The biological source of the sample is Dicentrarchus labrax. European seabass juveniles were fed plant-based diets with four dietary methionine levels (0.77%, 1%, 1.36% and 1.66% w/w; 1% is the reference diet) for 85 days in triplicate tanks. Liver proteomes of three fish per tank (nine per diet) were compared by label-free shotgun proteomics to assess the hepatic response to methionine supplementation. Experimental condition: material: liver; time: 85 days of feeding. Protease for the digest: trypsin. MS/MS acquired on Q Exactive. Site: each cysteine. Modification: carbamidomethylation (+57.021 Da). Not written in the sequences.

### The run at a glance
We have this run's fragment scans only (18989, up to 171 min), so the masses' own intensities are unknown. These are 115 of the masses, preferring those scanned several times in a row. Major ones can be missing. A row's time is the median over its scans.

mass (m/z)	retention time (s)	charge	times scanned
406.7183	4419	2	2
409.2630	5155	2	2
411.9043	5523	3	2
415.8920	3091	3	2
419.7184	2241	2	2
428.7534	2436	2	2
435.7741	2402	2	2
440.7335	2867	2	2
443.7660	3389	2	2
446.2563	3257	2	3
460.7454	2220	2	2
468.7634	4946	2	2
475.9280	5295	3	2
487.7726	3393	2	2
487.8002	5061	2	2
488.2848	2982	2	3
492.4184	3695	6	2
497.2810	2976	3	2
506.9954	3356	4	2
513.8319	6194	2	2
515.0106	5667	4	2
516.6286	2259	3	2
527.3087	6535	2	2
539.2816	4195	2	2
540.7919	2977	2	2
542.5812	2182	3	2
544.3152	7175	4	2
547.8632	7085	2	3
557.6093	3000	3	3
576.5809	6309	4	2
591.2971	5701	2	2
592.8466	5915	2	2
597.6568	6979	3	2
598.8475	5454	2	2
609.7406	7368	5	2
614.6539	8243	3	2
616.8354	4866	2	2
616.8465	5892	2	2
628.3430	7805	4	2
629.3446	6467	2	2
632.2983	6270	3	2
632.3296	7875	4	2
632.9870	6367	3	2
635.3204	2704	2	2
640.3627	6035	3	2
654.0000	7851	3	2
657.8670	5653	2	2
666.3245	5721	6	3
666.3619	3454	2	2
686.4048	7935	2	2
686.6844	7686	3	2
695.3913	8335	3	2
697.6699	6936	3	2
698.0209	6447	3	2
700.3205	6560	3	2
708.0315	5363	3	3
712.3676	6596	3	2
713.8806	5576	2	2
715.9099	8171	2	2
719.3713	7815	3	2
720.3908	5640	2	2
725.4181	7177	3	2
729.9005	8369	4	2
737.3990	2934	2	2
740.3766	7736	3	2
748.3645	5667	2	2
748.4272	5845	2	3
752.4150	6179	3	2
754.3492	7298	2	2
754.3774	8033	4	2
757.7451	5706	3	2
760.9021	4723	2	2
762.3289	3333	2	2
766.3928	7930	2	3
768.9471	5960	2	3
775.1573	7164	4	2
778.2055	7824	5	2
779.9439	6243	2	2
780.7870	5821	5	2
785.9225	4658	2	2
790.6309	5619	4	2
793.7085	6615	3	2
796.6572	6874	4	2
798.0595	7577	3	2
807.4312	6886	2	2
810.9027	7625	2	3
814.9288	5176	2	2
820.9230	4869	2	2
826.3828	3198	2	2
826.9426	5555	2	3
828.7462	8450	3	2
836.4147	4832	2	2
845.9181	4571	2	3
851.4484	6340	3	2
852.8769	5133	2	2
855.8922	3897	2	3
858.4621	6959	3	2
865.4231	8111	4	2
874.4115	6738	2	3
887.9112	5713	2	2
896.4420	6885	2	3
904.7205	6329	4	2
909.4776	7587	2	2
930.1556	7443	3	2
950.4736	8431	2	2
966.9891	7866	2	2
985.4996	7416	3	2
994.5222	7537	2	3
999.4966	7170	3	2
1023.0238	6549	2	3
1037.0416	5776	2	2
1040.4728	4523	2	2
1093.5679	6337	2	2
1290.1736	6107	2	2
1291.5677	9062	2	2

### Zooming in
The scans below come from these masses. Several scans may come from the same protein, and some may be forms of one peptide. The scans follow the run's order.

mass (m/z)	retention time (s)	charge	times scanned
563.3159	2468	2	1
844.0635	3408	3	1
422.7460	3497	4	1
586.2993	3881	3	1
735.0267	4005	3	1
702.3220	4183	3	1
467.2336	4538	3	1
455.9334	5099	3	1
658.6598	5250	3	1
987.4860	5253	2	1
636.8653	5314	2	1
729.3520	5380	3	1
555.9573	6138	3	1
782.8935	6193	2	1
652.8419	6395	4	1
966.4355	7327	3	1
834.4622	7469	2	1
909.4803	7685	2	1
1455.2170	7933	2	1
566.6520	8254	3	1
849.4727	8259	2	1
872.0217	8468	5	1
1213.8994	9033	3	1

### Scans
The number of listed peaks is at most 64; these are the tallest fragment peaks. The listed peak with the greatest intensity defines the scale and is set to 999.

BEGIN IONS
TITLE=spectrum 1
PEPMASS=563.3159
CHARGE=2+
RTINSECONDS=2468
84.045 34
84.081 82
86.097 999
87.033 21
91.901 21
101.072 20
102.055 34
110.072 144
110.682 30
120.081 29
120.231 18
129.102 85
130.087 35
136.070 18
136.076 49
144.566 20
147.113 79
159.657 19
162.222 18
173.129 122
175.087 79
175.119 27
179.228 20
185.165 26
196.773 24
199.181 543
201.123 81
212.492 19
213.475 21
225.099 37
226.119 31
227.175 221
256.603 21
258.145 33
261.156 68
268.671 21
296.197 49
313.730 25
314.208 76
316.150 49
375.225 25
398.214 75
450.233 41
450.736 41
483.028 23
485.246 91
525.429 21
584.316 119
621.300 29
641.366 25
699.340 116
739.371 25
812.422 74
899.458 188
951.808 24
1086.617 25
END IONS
Fragment assignments: y1 = 147.113; y2 = 261.156; y3 = 398.214; y4 = 485.246; y5 = 584.316; y6 = 699.340; y7 = 812.422; y8 = 899.458; y8++ = 450.233; b2 = 227.175; b3 = 314.208; y1-H2O = 129.102; y1-NH3 = 130.087; b3-H2O = 296.197; a2 = 199.181; int. LS-CO = 173.129; int. LS = 201.123; int. SH = 225.099; int. SLD = 316.150; imm(K-NH3) = 84.081; imm(L/I) = 86.097; imm(H) = 110.072; y8++ iso1 = 450.736
Rank 1: LLSLDVSHNK
Estimated probability: 0.99

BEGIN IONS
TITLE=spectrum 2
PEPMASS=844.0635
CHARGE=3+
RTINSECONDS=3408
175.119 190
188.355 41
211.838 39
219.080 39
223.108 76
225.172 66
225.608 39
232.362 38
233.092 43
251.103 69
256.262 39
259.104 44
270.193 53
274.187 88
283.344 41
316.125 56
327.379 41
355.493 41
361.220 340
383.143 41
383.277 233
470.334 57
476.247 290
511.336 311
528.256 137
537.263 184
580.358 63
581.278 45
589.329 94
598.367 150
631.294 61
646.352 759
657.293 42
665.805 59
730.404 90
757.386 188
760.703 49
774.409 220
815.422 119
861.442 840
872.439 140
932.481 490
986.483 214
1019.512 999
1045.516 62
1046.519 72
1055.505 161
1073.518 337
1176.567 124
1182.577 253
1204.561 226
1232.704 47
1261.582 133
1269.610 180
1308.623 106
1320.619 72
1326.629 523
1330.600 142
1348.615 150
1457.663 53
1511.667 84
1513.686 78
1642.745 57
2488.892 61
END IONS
Fragment assignments: y1 = 175.119; y2 = 274.187; y3 = 361.220; y4 = 476.247; y5 = 589.329; y6 = 646.352; y7 = 774.409; y8 = 861.442; y9 = 932.481; y10 = 1019.512; y11 = 1182.577; y12 = 1269.610; y13 = 1326.629; y14 = 1457.663; b2 = 270.193; b3 = 383.277; b4 = 511.336; b5 = 598.367; b7 = 815.422; b8 = 872.439; b9 = 986.483; b10 = 1073.518; b10++ = 537.263; b11 = 1204.561; b12 = 1261.582; b12++ = 631.294; b13 = 1348.615; b14 = 1511.667; y7-NH3 = 757.386; y13-H2O = 1308.623; b5-H2O = 580.358; b10-H2O = 1055.505; b10-H2O++ = 528.256; b13-H2O = 1330.600; b13-H2O++ = 665.805; a10 = 1045.516; a11 = 1176.567; a13 = 1320.619; int. SM = 219.080; int. SY-CO = 223.108; int. SY-H2O = 233.092; int. SY = 251.103; int. GNS = 259.104; int. GGNS = 316.125; a10 iso1 = 1046.519
Rank 1: RILQSCGGNSMGSYSASQGIDSVR
Estimated probability: 0.99

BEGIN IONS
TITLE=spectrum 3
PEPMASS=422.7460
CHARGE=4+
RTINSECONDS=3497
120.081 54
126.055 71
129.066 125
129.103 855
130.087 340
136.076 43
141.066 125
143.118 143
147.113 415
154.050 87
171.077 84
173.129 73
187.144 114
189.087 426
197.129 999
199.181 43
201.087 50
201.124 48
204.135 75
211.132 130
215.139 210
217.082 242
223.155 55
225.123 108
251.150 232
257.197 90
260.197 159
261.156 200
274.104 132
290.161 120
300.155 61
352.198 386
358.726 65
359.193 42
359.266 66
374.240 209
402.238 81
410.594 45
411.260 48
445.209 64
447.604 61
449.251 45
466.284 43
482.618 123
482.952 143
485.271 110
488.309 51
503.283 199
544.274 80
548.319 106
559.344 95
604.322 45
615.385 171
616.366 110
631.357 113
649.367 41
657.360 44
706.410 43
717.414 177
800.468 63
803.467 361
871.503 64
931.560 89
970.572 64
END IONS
Fragment assignments: y1 = 147.113; y2 = 260.197; y3 = 359.266; y4 = 488.309; y5 = 559.344; y6 = 706.410; y7 = 803.467; y7++ = 402.238; y8 = 931.560; y8++ = 466.284; y11++ = 615.385; y11+++ = 410.594; y13+++ = 482.618; y1-H2O = 129.103; y1-NH3 = 130.087; b2-H2O = 225.123; a2 = 215.139; int. SEG = 274.104; int. EGI = 300.155; int. PFAE = 445.209; int. PFAEV = 544.274; int. PFAEVI = 657.360; imm(F) = 120.081; y13+++ iso1 = 482.952
Rank 1: ELSEGIKKPFAEVIK
Estimated probability: 0.99
Apparently also in the isolation window: HLTPVTLELGGK (3+, m/z 422.25): y2 = 204.135; b2 = 251.150; y3 = 261.156; b3 = 352.198; y4 = 374.240; b4 = 449.251; y5 = 503.283; b5 = 548.319; y6 = 616.366; b6 = 649.367; y7 = 717.414

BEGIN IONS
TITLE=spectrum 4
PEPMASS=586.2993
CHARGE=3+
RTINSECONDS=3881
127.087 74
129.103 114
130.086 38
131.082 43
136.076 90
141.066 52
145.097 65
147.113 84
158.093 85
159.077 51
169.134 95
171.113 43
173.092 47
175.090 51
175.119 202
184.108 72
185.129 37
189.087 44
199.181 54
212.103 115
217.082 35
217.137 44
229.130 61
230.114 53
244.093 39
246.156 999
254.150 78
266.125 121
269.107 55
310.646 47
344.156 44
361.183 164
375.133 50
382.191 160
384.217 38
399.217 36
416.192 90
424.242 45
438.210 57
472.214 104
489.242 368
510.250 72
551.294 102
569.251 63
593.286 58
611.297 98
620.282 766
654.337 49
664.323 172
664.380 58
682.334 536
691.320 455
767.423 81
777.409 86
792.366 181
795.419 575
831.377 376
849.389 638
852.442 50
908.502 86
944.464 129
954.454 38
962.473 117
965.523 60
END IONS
Fragment assignments: y1 = 175.119; y2 = 246.156; y3 = 361.183; y4 = 489.242; y5 = 620.282; y5++ = 310.646; y6 = 691.320; y7 = 792.366; y8 = 849.389; y9 = 962.473; b3 = 382.191; b4 = 510.250; b5 = 611.297; b6 = 682.334; b7 = 795.419; b8 = 908.502; b9 = 965.523; y1-NH3 = 158.093; y2-NH3 = 229.130; y3-NH3 = 344.156; y4-NH3 = 472.214; y8-H2O = 831.377; y8-H2O++ = 416.192; y9-H2O = 944.464; b5-H2O = 593.286; b6-H2O = 664.323; b7-H2O = 777.409; a2 = 217.137; a6 = 654.337; a7 = 767.423; int. GT-CO = 131.082; int. GT-H2O = 141.066; int. TA-CO = 145.097; int. GT = 159.077; int. LG = 171.113; int. TA = 173.092; int. AL = 185.129; int. QT-H2O = 212.103; int. QT = 230.114; int. QD = 244.093; int. HQ = 266.125; int. MH = 269.107; int. MQD = 375.133; int. HQTA = 438.210
Rank 1: LMHQTALLGTAMQDAR
Estimated probability: 0.99

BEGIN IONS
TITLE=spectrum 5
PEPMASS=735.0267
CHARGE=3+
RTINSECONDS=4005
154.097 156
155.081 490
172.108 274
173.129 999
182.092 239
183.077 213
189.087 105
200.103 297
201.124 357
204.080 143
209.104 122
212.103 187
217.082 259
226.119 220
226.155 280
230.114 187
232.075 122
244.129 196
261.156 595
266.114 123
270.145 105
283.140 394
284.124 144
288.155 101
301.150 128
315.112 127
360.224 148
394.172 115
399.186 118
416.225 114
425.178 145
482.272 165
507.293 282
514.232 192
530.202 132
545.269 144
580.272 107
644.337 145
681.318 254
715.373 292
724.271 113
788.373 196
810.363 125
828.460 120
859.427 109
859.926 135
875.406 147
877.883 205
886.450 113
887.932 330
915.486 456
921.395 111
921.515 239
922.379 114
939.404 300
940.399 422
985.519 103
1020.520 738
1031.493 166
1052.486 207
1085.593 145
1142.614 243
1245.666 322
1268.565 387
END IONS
Fragment assignments: y2 = 261.156; y3 = 360.224; y4 = 507.293; y9 = 1020.520; y11 = 1245.666; y15++ = 859.427; y16++ = 887.932; b2 = 200.103; b3 = 301.150; y2-NH3 = 244.129; b2-H2O = 182.092; b2-NH3 = 183.077; b3-H2O = 283.140; b3-NH3 = 284.124; b9-H2O = 940.399; a2 = 172.108; int. GPC = 315.112; int. PGMLD = 514.232; y15++ iso1 = 859.926
Rank 1: QATQGPCNTPKPGMLDFVNK
Estimated probability: 0.90

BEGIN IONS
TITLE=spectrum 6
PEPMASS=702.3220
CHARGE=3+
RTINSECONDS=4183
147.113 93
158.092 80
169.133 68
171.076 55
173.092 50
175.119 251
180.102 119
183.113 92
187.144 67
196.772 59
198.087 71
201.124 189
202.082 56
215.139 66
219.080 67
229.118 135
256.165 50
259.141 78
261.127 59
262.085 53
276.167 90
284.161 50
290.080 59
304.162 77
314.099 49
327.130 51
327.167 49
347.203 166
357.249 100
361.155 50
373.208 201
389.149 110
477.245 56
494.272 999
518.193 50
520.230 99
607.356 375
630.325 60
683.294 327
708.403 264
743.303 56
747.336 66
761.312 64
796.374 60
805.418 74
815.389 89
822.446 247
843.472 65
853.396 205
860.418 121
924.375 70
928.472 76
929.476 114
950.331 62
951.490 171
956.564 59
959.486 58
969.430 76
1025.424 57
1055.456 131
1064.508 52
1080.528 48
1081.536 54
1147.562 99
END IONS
Fragment assignments: y1 = 175.119; y2 = 276.167; y3 = 347.203; y4 = 494.272; y5 = 607.356; y6 = 708.403; y7 = 822.446; y8 = 951.490; y9 = 1080.528; b2 = 229.118; b3 = 389.149; b4 = 518.193; b6 = 761.312; b7 = 924.375; b8 = 1025.424; y1-NH3 = 158.092; y2-NH3 = 259.141; y4-NH3 = 477.245; y7-NH3 = 805.418; b6-H2O = 743.303; a2 = 201.124; a3 = 361.155; int. AT = 173.092; int. TI-CO = 187.144; int. TI = 215.139; int. CE-CO = 262.085; int. CE = 290.080; y9 iso1 = 1081.536
Rank 1: LDCEKDYTEENTIFATR
Estimated probability: 0.99

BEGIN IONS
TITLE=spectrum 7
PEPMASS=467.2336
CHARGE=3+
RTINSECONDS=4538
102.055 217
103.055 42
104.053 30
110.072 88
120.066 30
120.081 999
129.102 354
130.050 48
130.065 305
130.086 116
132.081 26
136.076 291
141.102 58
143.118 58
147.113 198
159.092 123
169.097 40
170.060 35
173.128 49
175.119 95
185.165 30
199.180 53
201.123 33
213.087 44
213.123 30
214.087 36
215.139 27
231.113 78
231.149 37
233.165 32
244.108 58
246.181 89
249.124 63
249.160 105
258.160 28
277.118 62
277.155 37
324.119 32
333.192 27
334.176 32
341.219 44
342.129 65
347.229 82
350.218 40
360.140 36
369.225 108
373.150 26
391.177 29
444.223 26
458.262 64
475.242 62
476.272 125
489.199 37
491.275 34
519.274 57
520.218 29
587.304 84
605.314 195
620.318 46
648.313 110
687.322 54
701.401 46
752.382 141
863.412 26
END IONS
Fragment assignments: y1 = 147.113; y2 = 246.181; y3 = 347.229; y4 = 476.272; y5 = 605.314; y6 = 752.382; b3 = 333.192; b4 = 519.274; b5 = 648.313; y1-H2O = 129.102; y1-NH3 = 130.086; y4-H2O = 458.262; y5-H2O = 587.304; y7-H2O = 863.412; b2-H2O = 258.160; a4 = 491.275; a5 = 620.318; int. TV-CO = 173.128; int. TV = 201.123; int. GW = 244.108; int. EF-CO = 249.124; int. EF = 277.118; int. EET-H2O = 342.129; int. EET = 360.140; int. GWE = 373.150; int. FGW = 391.177; int. FGWE = 520.218; imm(E) = 102.055; imm(F) = 120.081; imm(W) = 159.092
Rank 1: KFGWEFEETVK
Estimated probability: 0.99

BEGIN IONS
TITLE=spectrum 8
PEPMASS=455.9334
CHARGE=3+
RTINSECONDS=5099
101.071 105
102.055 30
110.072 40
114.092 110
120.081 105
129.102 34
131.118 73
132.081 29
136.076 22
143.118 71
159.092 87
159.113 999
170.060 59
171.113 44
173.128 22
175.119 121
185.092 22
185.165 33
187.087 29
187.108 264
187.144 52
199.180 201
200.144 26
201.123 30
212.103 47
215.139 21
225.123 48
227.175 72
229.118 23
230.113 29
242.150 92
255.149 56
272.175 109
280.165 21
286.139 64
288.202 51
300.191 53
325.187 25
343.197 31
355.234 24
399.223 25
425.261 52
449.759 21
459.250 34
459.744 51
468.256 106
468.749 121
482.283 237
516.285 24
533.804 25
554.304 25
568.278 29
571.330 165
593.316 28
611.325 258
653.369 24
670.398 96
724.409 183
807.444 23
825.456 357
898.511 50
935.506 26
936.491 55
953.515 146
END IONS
Fragment assignments: y1 = 175.119; y2 = 288.202; y3 = 425.261; y4 = 482.283; y5 = 611.325; y6 = 724.409; y7 = 825.456; y8 = 953.515; y9++ = 533.804; b2 = 187.108; b3 = 300.191; y5-H2O = 593.316; y7-H2O = 807.444; y8-H2O = 935.506; y8-NH3 = 936.491; y8-H2O++ = 468.256; y8-NH3++ = 468.749; a2 = 159.113; int. TL-CO = 187.144; int. IL-CO = 199.180; int. QT-H2O = 212.103; int. TL = 215.139; int. IL = 227.175; int. QT = 230.113; int. LQ = 242.150; int. LQT-H2O = 325.187; int. LQT = 343.197; int. ILQ = 355.234; imm(Q) = 101.071; imm(E) = 102.055; imm(H) = 110.072
Rank 1: SVILQTLEGHLR
Estimated probability: 0.99

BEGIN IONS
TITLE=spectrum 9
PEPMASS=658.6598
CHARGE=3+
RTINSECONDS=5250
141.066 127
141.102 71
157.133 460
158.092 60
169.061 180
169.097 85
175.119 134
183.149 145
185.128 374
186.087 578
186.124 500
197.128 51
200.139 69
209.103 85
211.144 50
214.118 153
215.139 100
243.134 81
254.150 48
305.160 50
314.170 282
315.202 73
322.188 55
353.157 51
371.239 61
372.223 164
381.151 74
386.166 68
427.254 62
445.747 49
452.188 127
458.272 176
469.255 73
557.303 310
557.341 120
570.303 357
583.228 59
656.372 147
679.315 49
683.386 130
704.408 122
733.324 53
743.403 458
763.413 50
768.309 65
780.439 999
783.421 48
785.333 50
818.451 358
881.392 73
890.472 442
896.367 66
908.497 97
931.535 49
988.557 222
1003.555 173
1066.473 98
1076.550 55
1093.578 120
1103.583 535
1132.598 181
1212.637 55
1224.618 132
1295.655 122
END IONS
Fragment assignments: y1 = 175.119; y2 = 322.188; y3 = 469.255; y4 = 570.303; y5 = 683.386; y6 = 780.439; y7 = 908.497; y9 = 1093.578; y10 = 1224.618; y11 = 1295.655; b2 = 186.087; b7 = 679.315; b9 = 881.392; b11 = 1066.473; y2-NH3 = 305.160; y6-NH3 = 763.413; y7-H2O++ = 445.747; y9-NH3 = 1076.550; b2-NH3 = 169.061; b8-NH3 = 733.324; a2 = 158.092; int. GDAH = 381.151
Rank 1: ANIGDAHAMGQQPITFFR
Estimated probability: 0.99

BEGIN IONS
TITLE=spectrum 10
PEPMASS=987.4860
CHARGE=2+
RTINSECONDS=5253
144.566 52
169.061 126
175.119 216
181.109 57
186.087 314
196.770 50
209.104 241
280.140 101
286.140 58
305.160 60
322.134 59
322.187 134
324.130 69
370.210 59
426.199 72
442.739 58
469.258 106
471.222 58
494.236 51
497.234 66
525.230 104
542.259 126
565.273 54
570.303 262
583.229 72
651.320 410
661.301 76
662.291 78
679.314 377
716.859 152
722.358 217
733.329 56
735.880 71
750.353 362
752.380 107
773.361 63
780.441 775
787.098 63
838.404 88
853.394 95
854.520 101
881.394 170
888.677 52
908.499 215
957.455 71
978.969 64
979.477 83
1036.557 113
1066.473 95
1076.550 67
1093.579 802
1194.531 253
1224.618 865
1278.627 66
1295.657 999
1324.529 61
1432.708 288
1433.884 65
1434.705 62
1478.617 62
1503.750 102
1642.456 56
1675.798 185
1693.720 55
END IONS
The same neutral mass as scan 9, at another charge and at about the same time. The peaks in common include scan 9's y2, y3, y4, y6, y7, y9, y10 and y11.
Fragment assignments: y1 = 175.119; y2 = 322.187; y3 = 469.258; y4 = 570.303; y6 = 780.441; y7 = 908.499; y8 = 1036.557; y9 = 1093.579; y10 = 1224.618; y11 = 1295.657; y12 = 1432.708; y12++ = 716.859; y13 = 1503.750; y13++ = 752.380; y15 = 1675.798; y15++ = 838.404; b2 = 186.087; b5 = 471.222; b6 = 542.259; b7 = 679.314; b8 = 750.353; b9 = 881.394; b11 = 1066.473; b12 = 1194.531; y2-NH3 = 305.160; y9-NH3 = 1076.550; y11-NH3 = 1278.627; b2-NH3 = 169.061; b6-NH3 = 525.230; b7-H2O = 661.301; b7-NH3 = 662.291; b8-NH3 = 733.329; a7 = 651.320; a8 = 722.358; a9 = 853.394; precursor-NH3++ = 978.969; int. AH-CO = 181.109; int. AH = 209.104; int. AHA = 280.140; int. IGD = 286.140; int. DAH = 324.130; precursor-NH3++ iso1 = 979.477
Rank 1: ANIGDAHAMGQQPITFFR
Estimated probability: 0.99

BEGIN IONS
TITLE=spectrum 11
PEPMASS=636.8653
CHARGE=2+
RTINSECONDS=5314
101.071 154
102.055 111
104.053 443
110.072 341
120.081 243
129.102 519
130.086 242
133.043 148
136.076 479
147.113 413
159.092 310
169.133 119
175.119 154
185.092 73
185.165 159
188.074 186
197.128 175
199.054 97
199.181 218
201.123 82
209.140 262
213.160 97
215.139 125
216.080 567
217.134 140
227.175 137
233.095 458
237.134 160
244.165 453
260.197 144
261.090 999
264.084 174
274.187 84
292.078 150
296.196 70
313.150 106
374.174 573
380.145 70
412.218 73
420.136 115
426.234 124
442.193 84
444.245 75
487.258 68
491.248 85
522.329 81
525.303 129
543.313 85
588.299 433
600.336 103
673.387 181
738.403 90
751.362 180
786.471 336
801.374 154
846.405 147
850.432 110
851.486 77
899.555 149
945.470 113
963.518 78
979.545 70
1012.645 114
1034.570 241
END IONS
Fragment assignments: y1 = 147.113; y2 = 244.165; y6 = 673.387; y7 = 786.471; y8 = 899.555; y9 = 1012.645; b2 = 261.090; b3 = 374.174; b4 = 487.258; b5 = 600.336; y1-H2O = 129.102; y1-NH3 = 130.086; a2 = 233.095; int. QTVP = 426.234; int. LTQT = 444.245; imm(Q) = 101.071; imm(E) = 102.055; imm(M) = 104.053
Rank 1: MELILTQTVPK
Estimated probability: 0.99
Apparently also in the isolation window: CMQLTDYVIK (2+, m/z 635.81): y2 = 260.197; b2 = 292.078; b3 = 420.136; y4 = 522.329; y6 = 738.403; y7 = 851.486; y8 = 979.545

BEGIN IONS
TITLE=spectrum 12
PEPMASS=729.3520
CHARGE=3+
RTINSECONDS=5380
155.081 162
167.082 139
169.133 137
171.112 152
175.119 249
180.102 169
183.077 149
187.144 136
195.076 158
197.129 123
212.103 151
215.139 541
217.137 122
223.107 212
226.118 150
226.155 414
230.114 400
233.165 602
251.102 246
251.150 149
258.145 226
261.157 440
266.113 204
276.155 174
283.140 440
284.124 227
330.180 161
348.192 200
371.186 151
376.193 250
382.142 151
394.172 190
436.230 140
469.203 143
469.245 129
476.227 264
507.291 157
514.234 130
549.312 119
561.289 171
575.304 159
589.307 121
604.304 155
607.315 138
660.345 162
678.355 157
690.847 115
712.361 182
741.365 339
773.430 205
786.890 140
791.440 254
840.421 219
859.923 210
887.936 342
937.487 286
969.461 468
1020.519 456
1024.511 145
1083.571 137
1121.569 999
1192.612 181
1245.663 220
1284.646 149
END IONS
Against scan 5, this peptide measures about 17.02 Da lighter. Recurring here: that scan's y2, y4, y9, y11 and y16++. Shifted by that mass: scan 5's b2 to 183.077, b3 to 284.124.
Fragment assignments: y2 = 261.157; y4 = 507.291; y9 = 1020.519; y11 = 1245.663; y16++ = 887.936; b2 = 183.077; b3 = 284.124; b5 = 469.203; y5-H2O = 604.304; b3-H2O = 266.113; b4-H2O = 394.172; a2 = 155.081
Rank 1: [-17.0265]-QATQGPCNTPKPGMLDFVNK
Estimated probability: 0.90
Apparently also in the isolation window: LFSYMYSTAPSPVHIDNSR (3+, m/z 729.02): y1 = 175.119; b3 = 348.192; y3 = 376.193; y6 = 741.365; y8 = 937.487; y9 = 1024.511; y10 = 1121.569; y11 = 1192.612

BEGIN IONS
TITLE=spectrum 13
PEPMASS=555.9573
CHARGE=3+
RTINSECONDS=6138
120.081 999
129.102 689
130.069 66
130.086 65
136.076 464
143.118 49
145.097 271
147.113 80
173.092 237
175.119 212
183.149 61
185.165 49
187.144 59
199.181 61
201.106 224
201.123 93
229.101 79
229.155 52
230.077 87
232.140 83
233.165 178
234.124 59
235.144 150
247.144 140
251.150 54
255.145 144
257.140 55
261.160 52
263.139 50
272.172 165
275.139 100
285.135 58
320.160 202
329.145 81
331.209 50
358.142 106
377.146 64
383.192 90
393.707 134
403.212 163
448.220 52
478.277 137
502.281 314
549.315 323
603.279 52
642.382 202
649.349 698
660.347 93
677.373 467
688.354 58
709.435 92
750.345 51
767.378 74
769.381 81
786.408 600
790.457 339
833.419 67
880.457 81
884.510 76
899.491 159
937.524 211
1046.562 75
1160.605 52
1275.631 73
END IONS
Fragment assignments: y1 = 175.119; y2 = 272.172; y3 = 403.212; y4 = 502.281; y5 = 649.349; y6 = 786.408; y6++ = 393.707; y7 = 899.491; y8 = 1046.562; y9 = 1160.605; y10 = 1275.631; y12++ = 769.381; b6 = 767.378; b7 = 880.457; y2-NH3 = 255.145; b2-NH3 = 275.139; b5-NH3 = 603.279; b6-NH3 = 750.345; int. MP-CO = 201.106; int. MP = 229.101; int. DN = 230.077; int. FL-CO = 233.165; int. YV-CO = 235.144; int. FV = 247.144; int. LH = 251.150; int. HF-CO = 257.140; int. FL = 261.160; int. YV = 263.139; int. HF = 285.135; int. VDN = 329.145; int. DNF = 377.146; imm(F) = 120.081; imm(Y) = 136.076
Rank 1: KYVDNFLHFVMPR
Estimated probability: 0.99

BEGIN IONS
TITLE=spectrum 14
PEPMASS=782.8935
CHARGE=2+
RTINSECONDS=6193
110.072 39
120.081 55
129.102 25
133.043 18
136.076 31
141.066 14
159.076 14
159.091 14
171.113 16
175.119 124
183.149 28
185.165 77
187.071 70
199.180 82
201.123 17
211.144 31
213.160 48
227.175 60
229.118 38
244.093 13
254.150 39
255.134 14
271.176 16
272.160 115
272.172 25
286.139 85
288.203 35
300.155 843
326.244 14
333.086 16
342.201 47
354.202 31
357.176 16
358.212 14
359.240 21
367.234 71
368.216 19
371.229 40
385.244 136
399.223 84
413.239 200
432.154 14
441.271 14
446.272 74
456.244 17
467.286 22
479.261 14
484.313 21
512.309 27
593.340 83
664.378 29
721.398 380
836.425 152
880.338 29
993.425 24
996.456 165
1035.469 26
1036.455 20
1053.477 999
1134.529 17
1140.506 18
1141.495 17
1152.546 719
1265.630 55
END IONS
Fragment assignments: y1 = 175.119; y2 = 288.203; y3 = 359.240; y4 = 446.272; y5 = 593.340; y6 = 664.378; y7 = 721.398; y8 = 836.425; y9 = 996.456; y10 = 1053.477; y11 = 1152.546; y12 = 1265.630; b2 = 187.071; b3 = 300.155; b4 = 413.239; b5 = 512.309; y2-NH3 = 271.176; y10-H2O = 1035.469; y10-NH3 = 1036.455; y11-H2O = 1134.529; a2 = 159.076; a3 = 272.160; a4 = 385.244; a5 = 484.313; int. IV-CO = 185.165; int. LI-CO = 199.180; int. DL-CO = 201.123; int. IV = 213.160; int. LI = 227.175; int. DL = 229.118; int. DGA = 244.093; int. LIV = 326.244; int. GCD = 333.086; int. DLI = 342.201; int. VGCD = 432.154; int. DLIV = 441.271; imm(F) = 120.081; imm(C(cam)) = 133.043
Rank 1: ADLIVGCDGAFSAIR
Estimated probability: 0.99

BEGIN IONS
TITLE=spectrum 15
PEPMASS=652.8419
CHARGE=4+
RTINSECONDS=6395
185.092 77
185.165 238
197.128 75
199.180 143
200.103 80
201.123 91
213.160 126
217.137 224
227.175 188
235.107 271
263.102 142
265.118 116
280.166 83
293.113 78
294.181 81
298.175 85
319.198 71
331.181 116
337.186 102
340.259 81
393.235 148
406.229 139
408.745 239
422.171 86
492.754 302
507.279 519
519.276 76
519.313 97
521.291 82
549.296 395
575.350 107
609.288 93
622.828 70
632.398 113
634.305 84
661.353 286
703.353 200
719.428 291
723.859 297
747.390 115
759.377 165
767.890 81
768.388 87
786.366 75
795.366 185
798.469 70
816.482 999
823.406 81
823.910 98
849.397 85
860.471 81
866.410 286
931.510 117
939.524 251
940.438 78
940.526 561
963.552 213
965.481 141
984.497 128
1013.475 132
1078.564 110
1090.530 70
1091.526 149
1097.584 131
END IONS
Fragment assignments: y3 = 319.198; y4 = 406.229; y5 = 519.313; y6 = 632.398; y7 = 719.428; y8 = 816.482; y8++ = 408.745; y9 = 963.552; b3 = 393.235; b4 = 507.279; b6 = 661.353; b6++ = 331.181; b9 = 984.497; b9++ = 492.754; b10 = 1097.584; b10++ = 549.296; b11++ = 622.828; b13++ = 723.859; b14++ = 759.377; b15++ = 823.406; y2-NH3 = 201.123; y8-H2O = 798.469; y14-H2O++ = 747.390; int. PS = 185.092; int. LL-CO = 199.180; int. AQ = 200.103; int. LL = 227.175; int. FS = 235.107; int. PSL-H2O = 280.166; int. PSL = 298.175; b15++ iso1 = 823.910
Rank 1: RVHNPGPPEIFSDAQFPSLLSTAK
Estimated probability: 0.99

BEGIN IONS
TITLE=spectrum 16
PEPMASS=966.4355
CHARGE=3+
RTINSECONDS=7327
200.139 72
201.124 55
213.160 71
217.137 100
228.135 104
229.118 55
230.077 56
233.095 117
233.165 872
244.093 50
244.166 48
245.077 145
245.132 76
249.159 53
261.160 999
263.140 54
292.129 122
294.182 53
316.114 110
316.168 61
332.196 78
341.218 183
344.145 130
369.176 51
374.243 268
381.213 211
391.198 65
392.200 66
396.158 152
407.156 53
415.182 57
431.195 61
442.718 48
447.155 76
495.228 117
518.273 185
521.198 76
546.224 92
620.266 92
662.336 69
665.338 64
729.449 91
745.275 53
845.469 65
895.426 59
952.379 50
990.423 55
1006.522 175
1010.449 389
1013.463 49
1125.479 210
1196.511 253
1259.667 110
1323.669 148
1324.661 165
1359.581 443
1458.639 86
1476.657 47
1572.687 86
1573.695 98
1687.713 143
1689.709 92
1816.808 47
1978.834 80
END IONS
Fragment assignments: y2 = 294.182; y3 = 381.213; y4 = 518.273; y5 = 665.338; y8 = 1010.449; y9 = 1125.479; y10 = 1196.511; y11 = 1359.581; y12 = 1458.639; y13 = 1572.687; y14 = 1687.713; y16 = 1978.834; b2 = 261.160; b3 = 374.243; a2 = 233.165; int. EV-CO = 201.124; int. LM-CO = 217.137; int. EV = 229.118; int. DN = 230.077; int. QD = 244.093; int. DE = 245.077; int. LM = 245.132; int. VY = 263.140; int. YQ = 292.129; int. ADE = 316.114; int. LMA = 316.168; int. DEV = 344.145; int. VYQ = 391.198; int. FLM = 392.200; int. YQD = 407.156; int. ADEV = 415.182; int. LMAD = 431.195; int. MADE = 447.155; int. YQDN = 521.198; y13 iso1 = 1573.695
Rank 1: LFLMADEVYQDNVYADGCQFHSFK
Estimated probability: 0.99

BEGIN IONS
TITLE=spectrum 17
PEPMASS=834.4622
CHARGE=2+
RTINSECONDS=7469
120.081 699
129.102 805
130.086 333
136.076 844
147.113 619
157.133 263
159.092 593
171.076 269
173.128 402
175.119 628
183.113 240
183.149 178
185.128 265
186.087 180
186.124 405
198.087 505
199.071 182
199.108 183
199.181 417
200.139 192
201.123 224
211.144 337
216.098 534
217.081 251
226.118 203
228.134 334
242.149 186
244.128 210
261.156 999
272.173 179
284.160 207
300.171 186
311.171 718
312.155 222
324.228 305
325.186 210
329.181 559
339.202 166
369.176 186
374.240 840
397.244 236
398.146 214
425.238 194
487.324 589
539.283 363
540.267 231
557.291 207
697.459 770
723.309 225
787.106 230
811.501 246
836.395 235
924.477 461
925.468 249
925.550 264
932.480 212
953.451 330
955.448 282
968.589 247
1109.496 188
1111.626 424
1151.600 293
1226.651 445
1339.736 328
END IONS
Fragment assignments: y1 = 147.113; y2 = 261.156; y3 = 374.240; y4 = 487.324; y6 = 697.459; y7 = 811.501; y8 = 925.550; y9 = 1111.626; y10 = 1226.651; y11 = 1339.736; b2 = 216.098; b3 = 329.181; b5 = 557.291; y1-H2O = 129.102; y1-NH3 = 130.086; y2-NH3 = 244.128; b2-H2O = 198.087; b2-NH3 = 199.071; b3-H2O = 311.171; b3-NH3 = 312.155; b4-NH3 = 425.238; b5-H2O = 539.283; b5-NH3 = 540.267; b8-H2O = 953.451; int. SI-CO = 173.128; int. SI-H2O = 183.113; int. PL-CO = 183.149; int. IN-CO = 200.139; int. SI = 201.123; int. PL = 211.144; int. IN = 228.134; int. PLI = 324.228; int. NPL = 325.186; imm(W) = 159.092
Rank 1: QSIIDWNNPLIINK
Estimated probability: 0.99

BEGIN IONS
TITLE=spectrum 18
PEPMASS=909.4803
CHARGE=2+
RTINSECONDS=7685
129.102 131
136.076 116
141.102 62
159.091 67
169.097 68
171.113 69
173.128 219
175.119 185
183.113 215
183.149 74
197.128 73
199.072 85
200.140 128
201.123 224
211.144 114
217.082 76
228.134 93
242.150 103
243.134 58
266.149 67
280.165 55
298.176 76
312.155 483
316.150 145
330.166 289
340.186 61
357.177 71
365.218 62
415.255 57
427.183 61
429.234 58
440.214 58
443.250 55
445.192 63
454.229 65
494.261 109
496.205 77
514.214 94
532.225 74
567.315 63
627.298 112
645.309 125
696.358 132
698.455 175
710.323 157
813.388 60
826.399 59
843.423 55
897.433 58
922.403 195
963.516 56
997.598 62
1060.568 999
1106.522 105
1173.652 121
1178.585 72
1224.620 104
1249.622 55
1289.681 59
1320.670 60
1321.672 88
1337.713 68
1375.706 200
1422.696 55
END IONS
Fragment assignments: y3 = 365.218; y4 = 494.261; y8 = 963.516; y9 = 1060.568; y10 = 1173.652; y12 = 1375.706; b2 = 201.123; b3 = 330.166; b4 = 443.250; b6 = 645.309; y1-H2O = 129.102; y2-H2O = 200.140; b2-H2O = 183.113; b3-H2O = 312.155; b6-H2O = 627.298; a2 = 173.128; a4 = 415.255; int. IP-CO = 183.149; int. SE-H2O = 199.072; int. IP = 211.144; int. SE = 217.082; int. NL = 228.134; int. EI = 243.134; int. ISD = 316.150; int. PLE = 340.186; int. LEN = 357.177; int. ISDI = 429.234; int. EISD = 445.192; int. PLEN = 454.229; int. PLENL = 567.315; int. PLENLE = 696.358
Rank 1: LSEISDIPLENLEFAK
Estimated probability: 0.99

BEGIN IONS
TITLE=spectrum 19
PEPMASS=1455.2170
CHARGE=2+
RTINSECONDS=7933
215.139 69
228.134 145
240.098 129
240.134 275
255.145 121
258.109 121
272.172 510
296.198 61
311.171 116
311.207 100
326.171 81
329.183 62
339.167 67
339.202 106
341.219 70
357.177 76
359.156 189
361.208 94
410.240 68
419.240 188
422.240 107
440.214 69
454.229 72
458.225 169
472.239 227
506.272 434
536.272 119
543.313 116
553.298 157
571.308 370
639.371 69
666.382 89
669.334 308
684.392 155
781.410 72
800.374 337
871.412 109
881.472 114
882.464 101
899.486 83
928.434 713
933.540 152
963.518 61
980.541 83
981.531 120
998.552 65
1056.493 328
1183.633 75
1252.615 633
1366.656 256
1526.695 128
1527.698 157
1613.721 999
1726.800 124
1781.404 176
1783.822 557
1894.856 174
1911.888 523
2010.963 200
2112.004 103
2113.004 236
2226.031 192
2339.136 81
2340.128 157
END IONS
Fragment assignments: y2 = 272.172; y3 = 419.240; y4 = 506.272; y5 = 669.334; y6 = 800.374; y7 = 871.412; y8 = 928.434; y9 = 1056.493; y11 = 1252.615; y12 = 1366.656; y13 = 1526.695; y14 = 1613.721; y15 = 1726.800; y16 = 1783.822; y17 = 1911.888; y18 = 2010.963; y19 = 2112.004; y20 = 2226.031; y21 = 2339.136; b2 = 215.139; b4 = 472.239; b5 = 571.308; b6 = 684.392; b8 = 899.486; b9 = 998.552; b11 = 1183.633; y2-NH3 = 255.145; y17-NH3 = 1894.856; b3-H2O = 326.171; b4-H2O = 454.229; b5-H2O = 553.298; b6-H2O = 666.382; b7-NH3 = 781.410; b8-H2O = 881.472; b8-NH3 = 882.464; b9-H2O = 980.541; b9-NH3 = 981.531; a5 = 543.313; int. QV = 228.134; int. EQ-H2O = 240.098; int. EQ = 258.109; int. NPV = 311.171; int. LNT = 329.183; int. EQV-H2O = 339.167; int. QVL = 341.219; int. EQV = 357.177; int. TEQ = 359.156; int. TEQV = 458.225; y13 iso1 = 1527.698; y19 iso1 = 2113.004; y21 iso1 = 2340.128
Rank 1: LTEQVLNTVQGISCNPVQGAMYSFPR
Estimated probability: 0.99

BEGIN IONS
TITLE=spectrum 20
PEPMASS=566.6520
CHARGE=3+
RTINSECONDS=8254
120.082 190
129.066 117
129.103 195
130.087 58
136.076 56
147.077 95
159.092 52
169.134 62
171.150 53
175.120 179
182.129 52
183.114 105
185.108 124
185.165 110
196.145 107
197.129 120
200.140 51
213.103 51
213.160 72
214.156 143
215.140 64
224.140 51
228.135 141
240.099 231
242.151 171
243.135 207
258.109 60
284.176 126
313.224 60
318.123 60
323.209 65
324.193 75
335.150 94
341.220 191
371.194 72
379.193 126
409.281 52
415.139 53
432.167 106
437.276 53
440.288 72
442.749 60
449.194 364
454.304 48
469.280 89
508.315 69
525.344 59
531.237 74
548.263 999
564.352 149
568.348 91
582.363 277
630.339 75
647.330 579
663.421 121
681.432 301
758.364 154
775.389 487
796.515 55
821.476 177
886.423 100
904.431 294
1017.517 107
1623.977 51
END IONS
Fragment assignments: y1 = 175.120; y2 = 335.150; y3 = 449.194; y4 = 548.263; y5 = 647.330; y6 = 775.389; y7 = 904.431; y8 = 1017.517; b2 = 242.151; b3 = 341.220; b4 = 454.304; b5 = 525.344; b6 = 582.363; b7 = 681.432; y2-NH3 = 318.123; y3-NH3 = 432.167; y4-NH3 = 531.237; y6-NH3 = 758.364; y7-H2O = 886.423; b2-H2O = 224.140; b3-H2O = 323.209; b3-NH3 = 324.193; b4-NH3 = 437.276; b5-NH3 = 508.315; b6-H2O = 564.352; b7-H2O = 663.421; a2 = 214.156; a3 = 313.224; int. AG = 129.066; int. IV-CO = 185.165; int. QV-CO = 200.140; int. IV = 213.160; int. LE-CO = 215.140; int. QV = 228.135; int. EQ-H2O = 240.099; int. LE = 243.135; int. EQ = 258.109; int. LEQ = 371.194
Rank 1: QIVLAGVLEQVVNCR
Estimated probability: 0.99

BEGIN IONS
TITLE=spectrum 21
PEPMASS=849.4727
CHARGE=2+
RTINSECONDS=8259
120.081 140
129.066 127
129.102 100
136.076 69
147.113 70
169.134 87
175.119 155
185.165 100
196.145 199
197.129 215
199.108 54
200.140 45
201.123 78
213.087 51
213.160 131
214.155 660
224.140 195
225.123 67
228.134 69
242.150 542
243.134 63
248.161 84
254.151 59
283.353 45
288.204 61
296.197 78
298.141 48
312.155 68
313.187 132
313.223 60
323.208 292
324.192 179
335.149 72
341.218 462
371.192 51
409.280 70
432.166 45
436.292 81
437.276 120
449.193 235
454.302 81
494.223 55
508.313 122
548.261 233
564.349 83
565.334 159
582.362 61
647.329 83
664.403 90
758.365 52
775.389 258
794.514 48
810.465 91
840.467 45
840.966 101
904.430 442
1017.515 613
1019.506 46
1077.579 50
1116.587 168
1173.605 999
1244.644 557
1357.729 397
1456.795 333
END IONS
The same neutral mass as scan 20, at another charge and at about the same time. Recurring here: scan 20's y1, y2, y3, y4, y5, y6, y7 and y8.
Fragment assignments: y1 = 175.119; y2 = 335.149; y3 = 449.193; y4 = 548.261; y5 = 647.329; y6 = 775.389; y7 = 904.430; y8 = 1017.515; y9 = 1116.587; y10 = 1173.605; y11 = 1244.644; y12 = 1357.729; y13 = 1456.795; b2 = 242.150; b3 = 341.218; b4 = 454.302; b6 = 582.362; b8 = 794.514; y3-NH3 = 432.166; y6-NH3 = 758.365; b2-H2O = 224.140; b2-NH3 = 225.123; b3-H2O = 323.208; b3-NH3 = 324.192; b4-H2O = 436.292; b4-NH3 = 437.276; b5-NH3 = 508.313; b6-H2O = 564.349; b6-NH3 = 565.334; b7-NH3 = 664.403; a2 = 214.155; a3 = 313.223; precursor-H2O++ = 840.467; precursor-NH3++ = 840.966; int. AG = 129.066; int. IV-CO = 185.165; int. QV-CO = 200.140; int. IV = 213.160; int. QV = 228.134; int. LE = 243.134; int. VVN = 313.187; int. LEQ = 371.192
Rank 1: QIVLAGVLEQVVNCR
Estimated probability: 0.99

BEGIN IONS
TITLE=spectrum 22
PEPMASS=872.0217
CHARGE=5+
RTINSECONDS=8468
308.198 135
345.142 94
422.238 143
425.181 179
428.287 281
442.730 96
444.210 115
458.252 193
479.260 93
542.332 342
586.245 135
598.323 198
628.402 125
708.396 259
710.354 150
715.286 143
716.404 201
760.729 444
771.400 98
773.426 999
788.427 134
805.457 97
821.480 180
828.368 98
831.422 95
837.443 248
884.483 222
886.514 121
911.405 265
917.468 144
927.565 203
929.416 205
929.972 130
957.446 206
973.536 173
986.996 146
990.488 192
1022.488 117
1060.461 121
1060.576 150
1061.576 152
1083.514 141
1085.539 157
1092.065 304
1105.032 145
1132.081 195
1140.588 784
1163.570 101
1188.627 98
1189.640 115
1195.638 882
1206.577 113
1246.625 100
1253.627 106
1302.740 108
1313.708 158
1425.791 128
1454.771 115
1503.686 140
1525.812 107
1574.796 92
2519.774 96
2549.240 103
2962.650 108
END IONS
Fragment assignments: y3 = 458.252; y5 = 708.396; y6 = 821.480; y9 = 1195.638; y9++ = 598.323; y11 = 1454.771; y12 = 1525.812; y15++ = 929.972; y16++ = 986.996; y18++ = 1092.065; y19++ = 1140.588; y19+++ = 760.729; b3 = 425.181; y19-NH3++ = 1132.081; int. PPI = 308.198; int. PPIN = 422.238; int. PPING = 479.260; int. PHGYM = 586.245; int. PHGYME = 715.286
Rank 1: FNYSQTYIPHGYMELTMPPINGEFAMKPNYLHIWPR
Estimated probability: 0.90

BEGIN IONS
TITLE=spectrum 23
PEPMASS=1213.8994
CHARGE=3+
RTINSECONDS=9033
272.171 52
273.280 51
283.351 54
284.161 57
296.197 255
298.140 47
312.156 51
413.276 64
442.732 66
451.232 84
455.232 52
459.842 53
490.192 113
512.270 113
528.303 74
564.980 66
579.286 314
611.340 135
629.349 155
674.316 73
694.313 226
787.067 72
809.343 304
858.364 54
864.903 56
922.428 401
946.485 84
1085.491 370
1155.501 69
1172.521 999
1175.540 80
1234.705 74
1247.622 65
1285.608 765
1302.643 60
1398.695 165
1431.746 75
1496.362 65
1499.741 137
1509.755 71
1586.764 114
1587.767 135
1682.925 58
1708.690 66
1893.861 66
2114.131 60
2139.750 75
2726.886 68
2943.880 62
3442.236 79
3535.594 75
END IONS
Fragment assignments: y3 = 451.232; y4 = 579.286; y5 = 694.313; y6 = 809.343; y7 = 922.428; y8 = 1085.491; y9 = 1172.521; y10 = 1285.608; y11 = 1398.695; y12 = 1499.741; y13 = 1586.764; y15 = 1893.861; b4 = 413.276; b5 = 528.303; b6 = 629.349; b9 = 946.485; b13 = 1302.643; y9-NH3 = 1155.501; b3-H2O = 296.197; b6-H2O = 611.340; int. PGYGD = 490.192; y13 iso1 = 1587.767
Rank 1: LTVVDTPGYGDAINSQDCFSTIISYIDDQFER
Estimated probability: 0.99

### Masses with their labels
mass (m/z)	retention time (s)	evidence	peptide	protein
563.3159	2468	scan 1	LLSLDVSHNK	Lumican (A0A8C4ISM2)
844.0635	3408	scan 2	RILQSCGGNSMGSYSASQGIDSVR	gpt
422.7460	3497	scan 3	ELSEGIKKPFAEVIK	gpt
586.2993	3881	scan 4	LMHQTALLGTAMQDAR	thioredoxin-disulfide reductase (NADPH) (A0A8C4EY79)
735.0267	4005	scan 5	QATQGPCNTPKPGMLDFVNK	eci2
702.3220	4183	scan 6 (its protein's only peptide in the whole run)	LDCEKDYTEENTIFATR	pbdc1 (rests on one peptide)
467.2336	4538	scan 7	KFGWEFEETVK	thioredoxin-disulfide reductase (NADPH) (A0A8C4EY79)
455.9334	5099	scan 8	SVILQTLEGHLR	Flotillin (A0A8P4KI06)
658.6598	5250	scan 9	ANIGDAHAMGQQPITFFR	gpt
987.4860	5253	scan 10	ANIGDAHAMGQQPITFFR	gpt
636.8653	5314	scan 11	MELILTQTVPK	mrpl9
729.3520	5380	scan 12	[-17.0265]-QATQGPCNTPKPGMLDFVNK	eci2
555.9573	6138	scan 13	KYVDNFLHFVMPR	KMO
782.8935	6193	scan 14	ADLIVGCDGAFSAIR	KMO
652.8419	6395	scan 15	RVHNPGPPEIFSDAQFPSLLSTAK	CDV3
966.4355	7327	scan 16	LFLMADEVYQDNVYADGCQFHSFK	gpt
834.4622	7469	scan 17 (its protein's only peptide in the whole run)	QSIIDWNNPLIINK	ecpas (rests on one peptide)
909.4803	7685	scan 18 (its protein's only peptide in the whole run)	LSEISDIPLENLEFAK	usp47 (rests on one peptide)
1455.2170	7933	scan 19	LTEQVLNTVQGISCNPVQGAMYSFPR	gpt
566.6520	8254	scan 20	QIVLAGVLEQVVNCR	vps35
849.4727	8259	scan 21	QIVLAGVLEQVVNCR	vps35
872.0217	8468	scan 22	FNYSQTYIPHGYMELTMPPINGEFAMKPNYLHIWPR	KMO
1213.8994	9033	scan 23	LTVVDTPGYGDAINSQDCFSTIISYIDDQFER	septin2

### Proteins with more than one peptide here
- Scans 2, 3, 9, 10, 16 and 19: 5 peptides of alanine transaminase (gpt, A0A8C4HGV0). These scans cover residues 129-161, 188-211, 345-368 and 469-494 of its 573 residues.
- Scans 4 and 7: 2 peptides of thioredoxin-disulfide reductase (NADPH) (A0A8C4EY79). These scans cover residues 172-198 of its 602 residues.
- Scans 13, 14 and 22: 3 peptides of Kynurenine 3-monooxygenase (KMO, A0A8C4GT33). These scans cover residues 168-182, 191-226 and 401-413 of its 489 residues.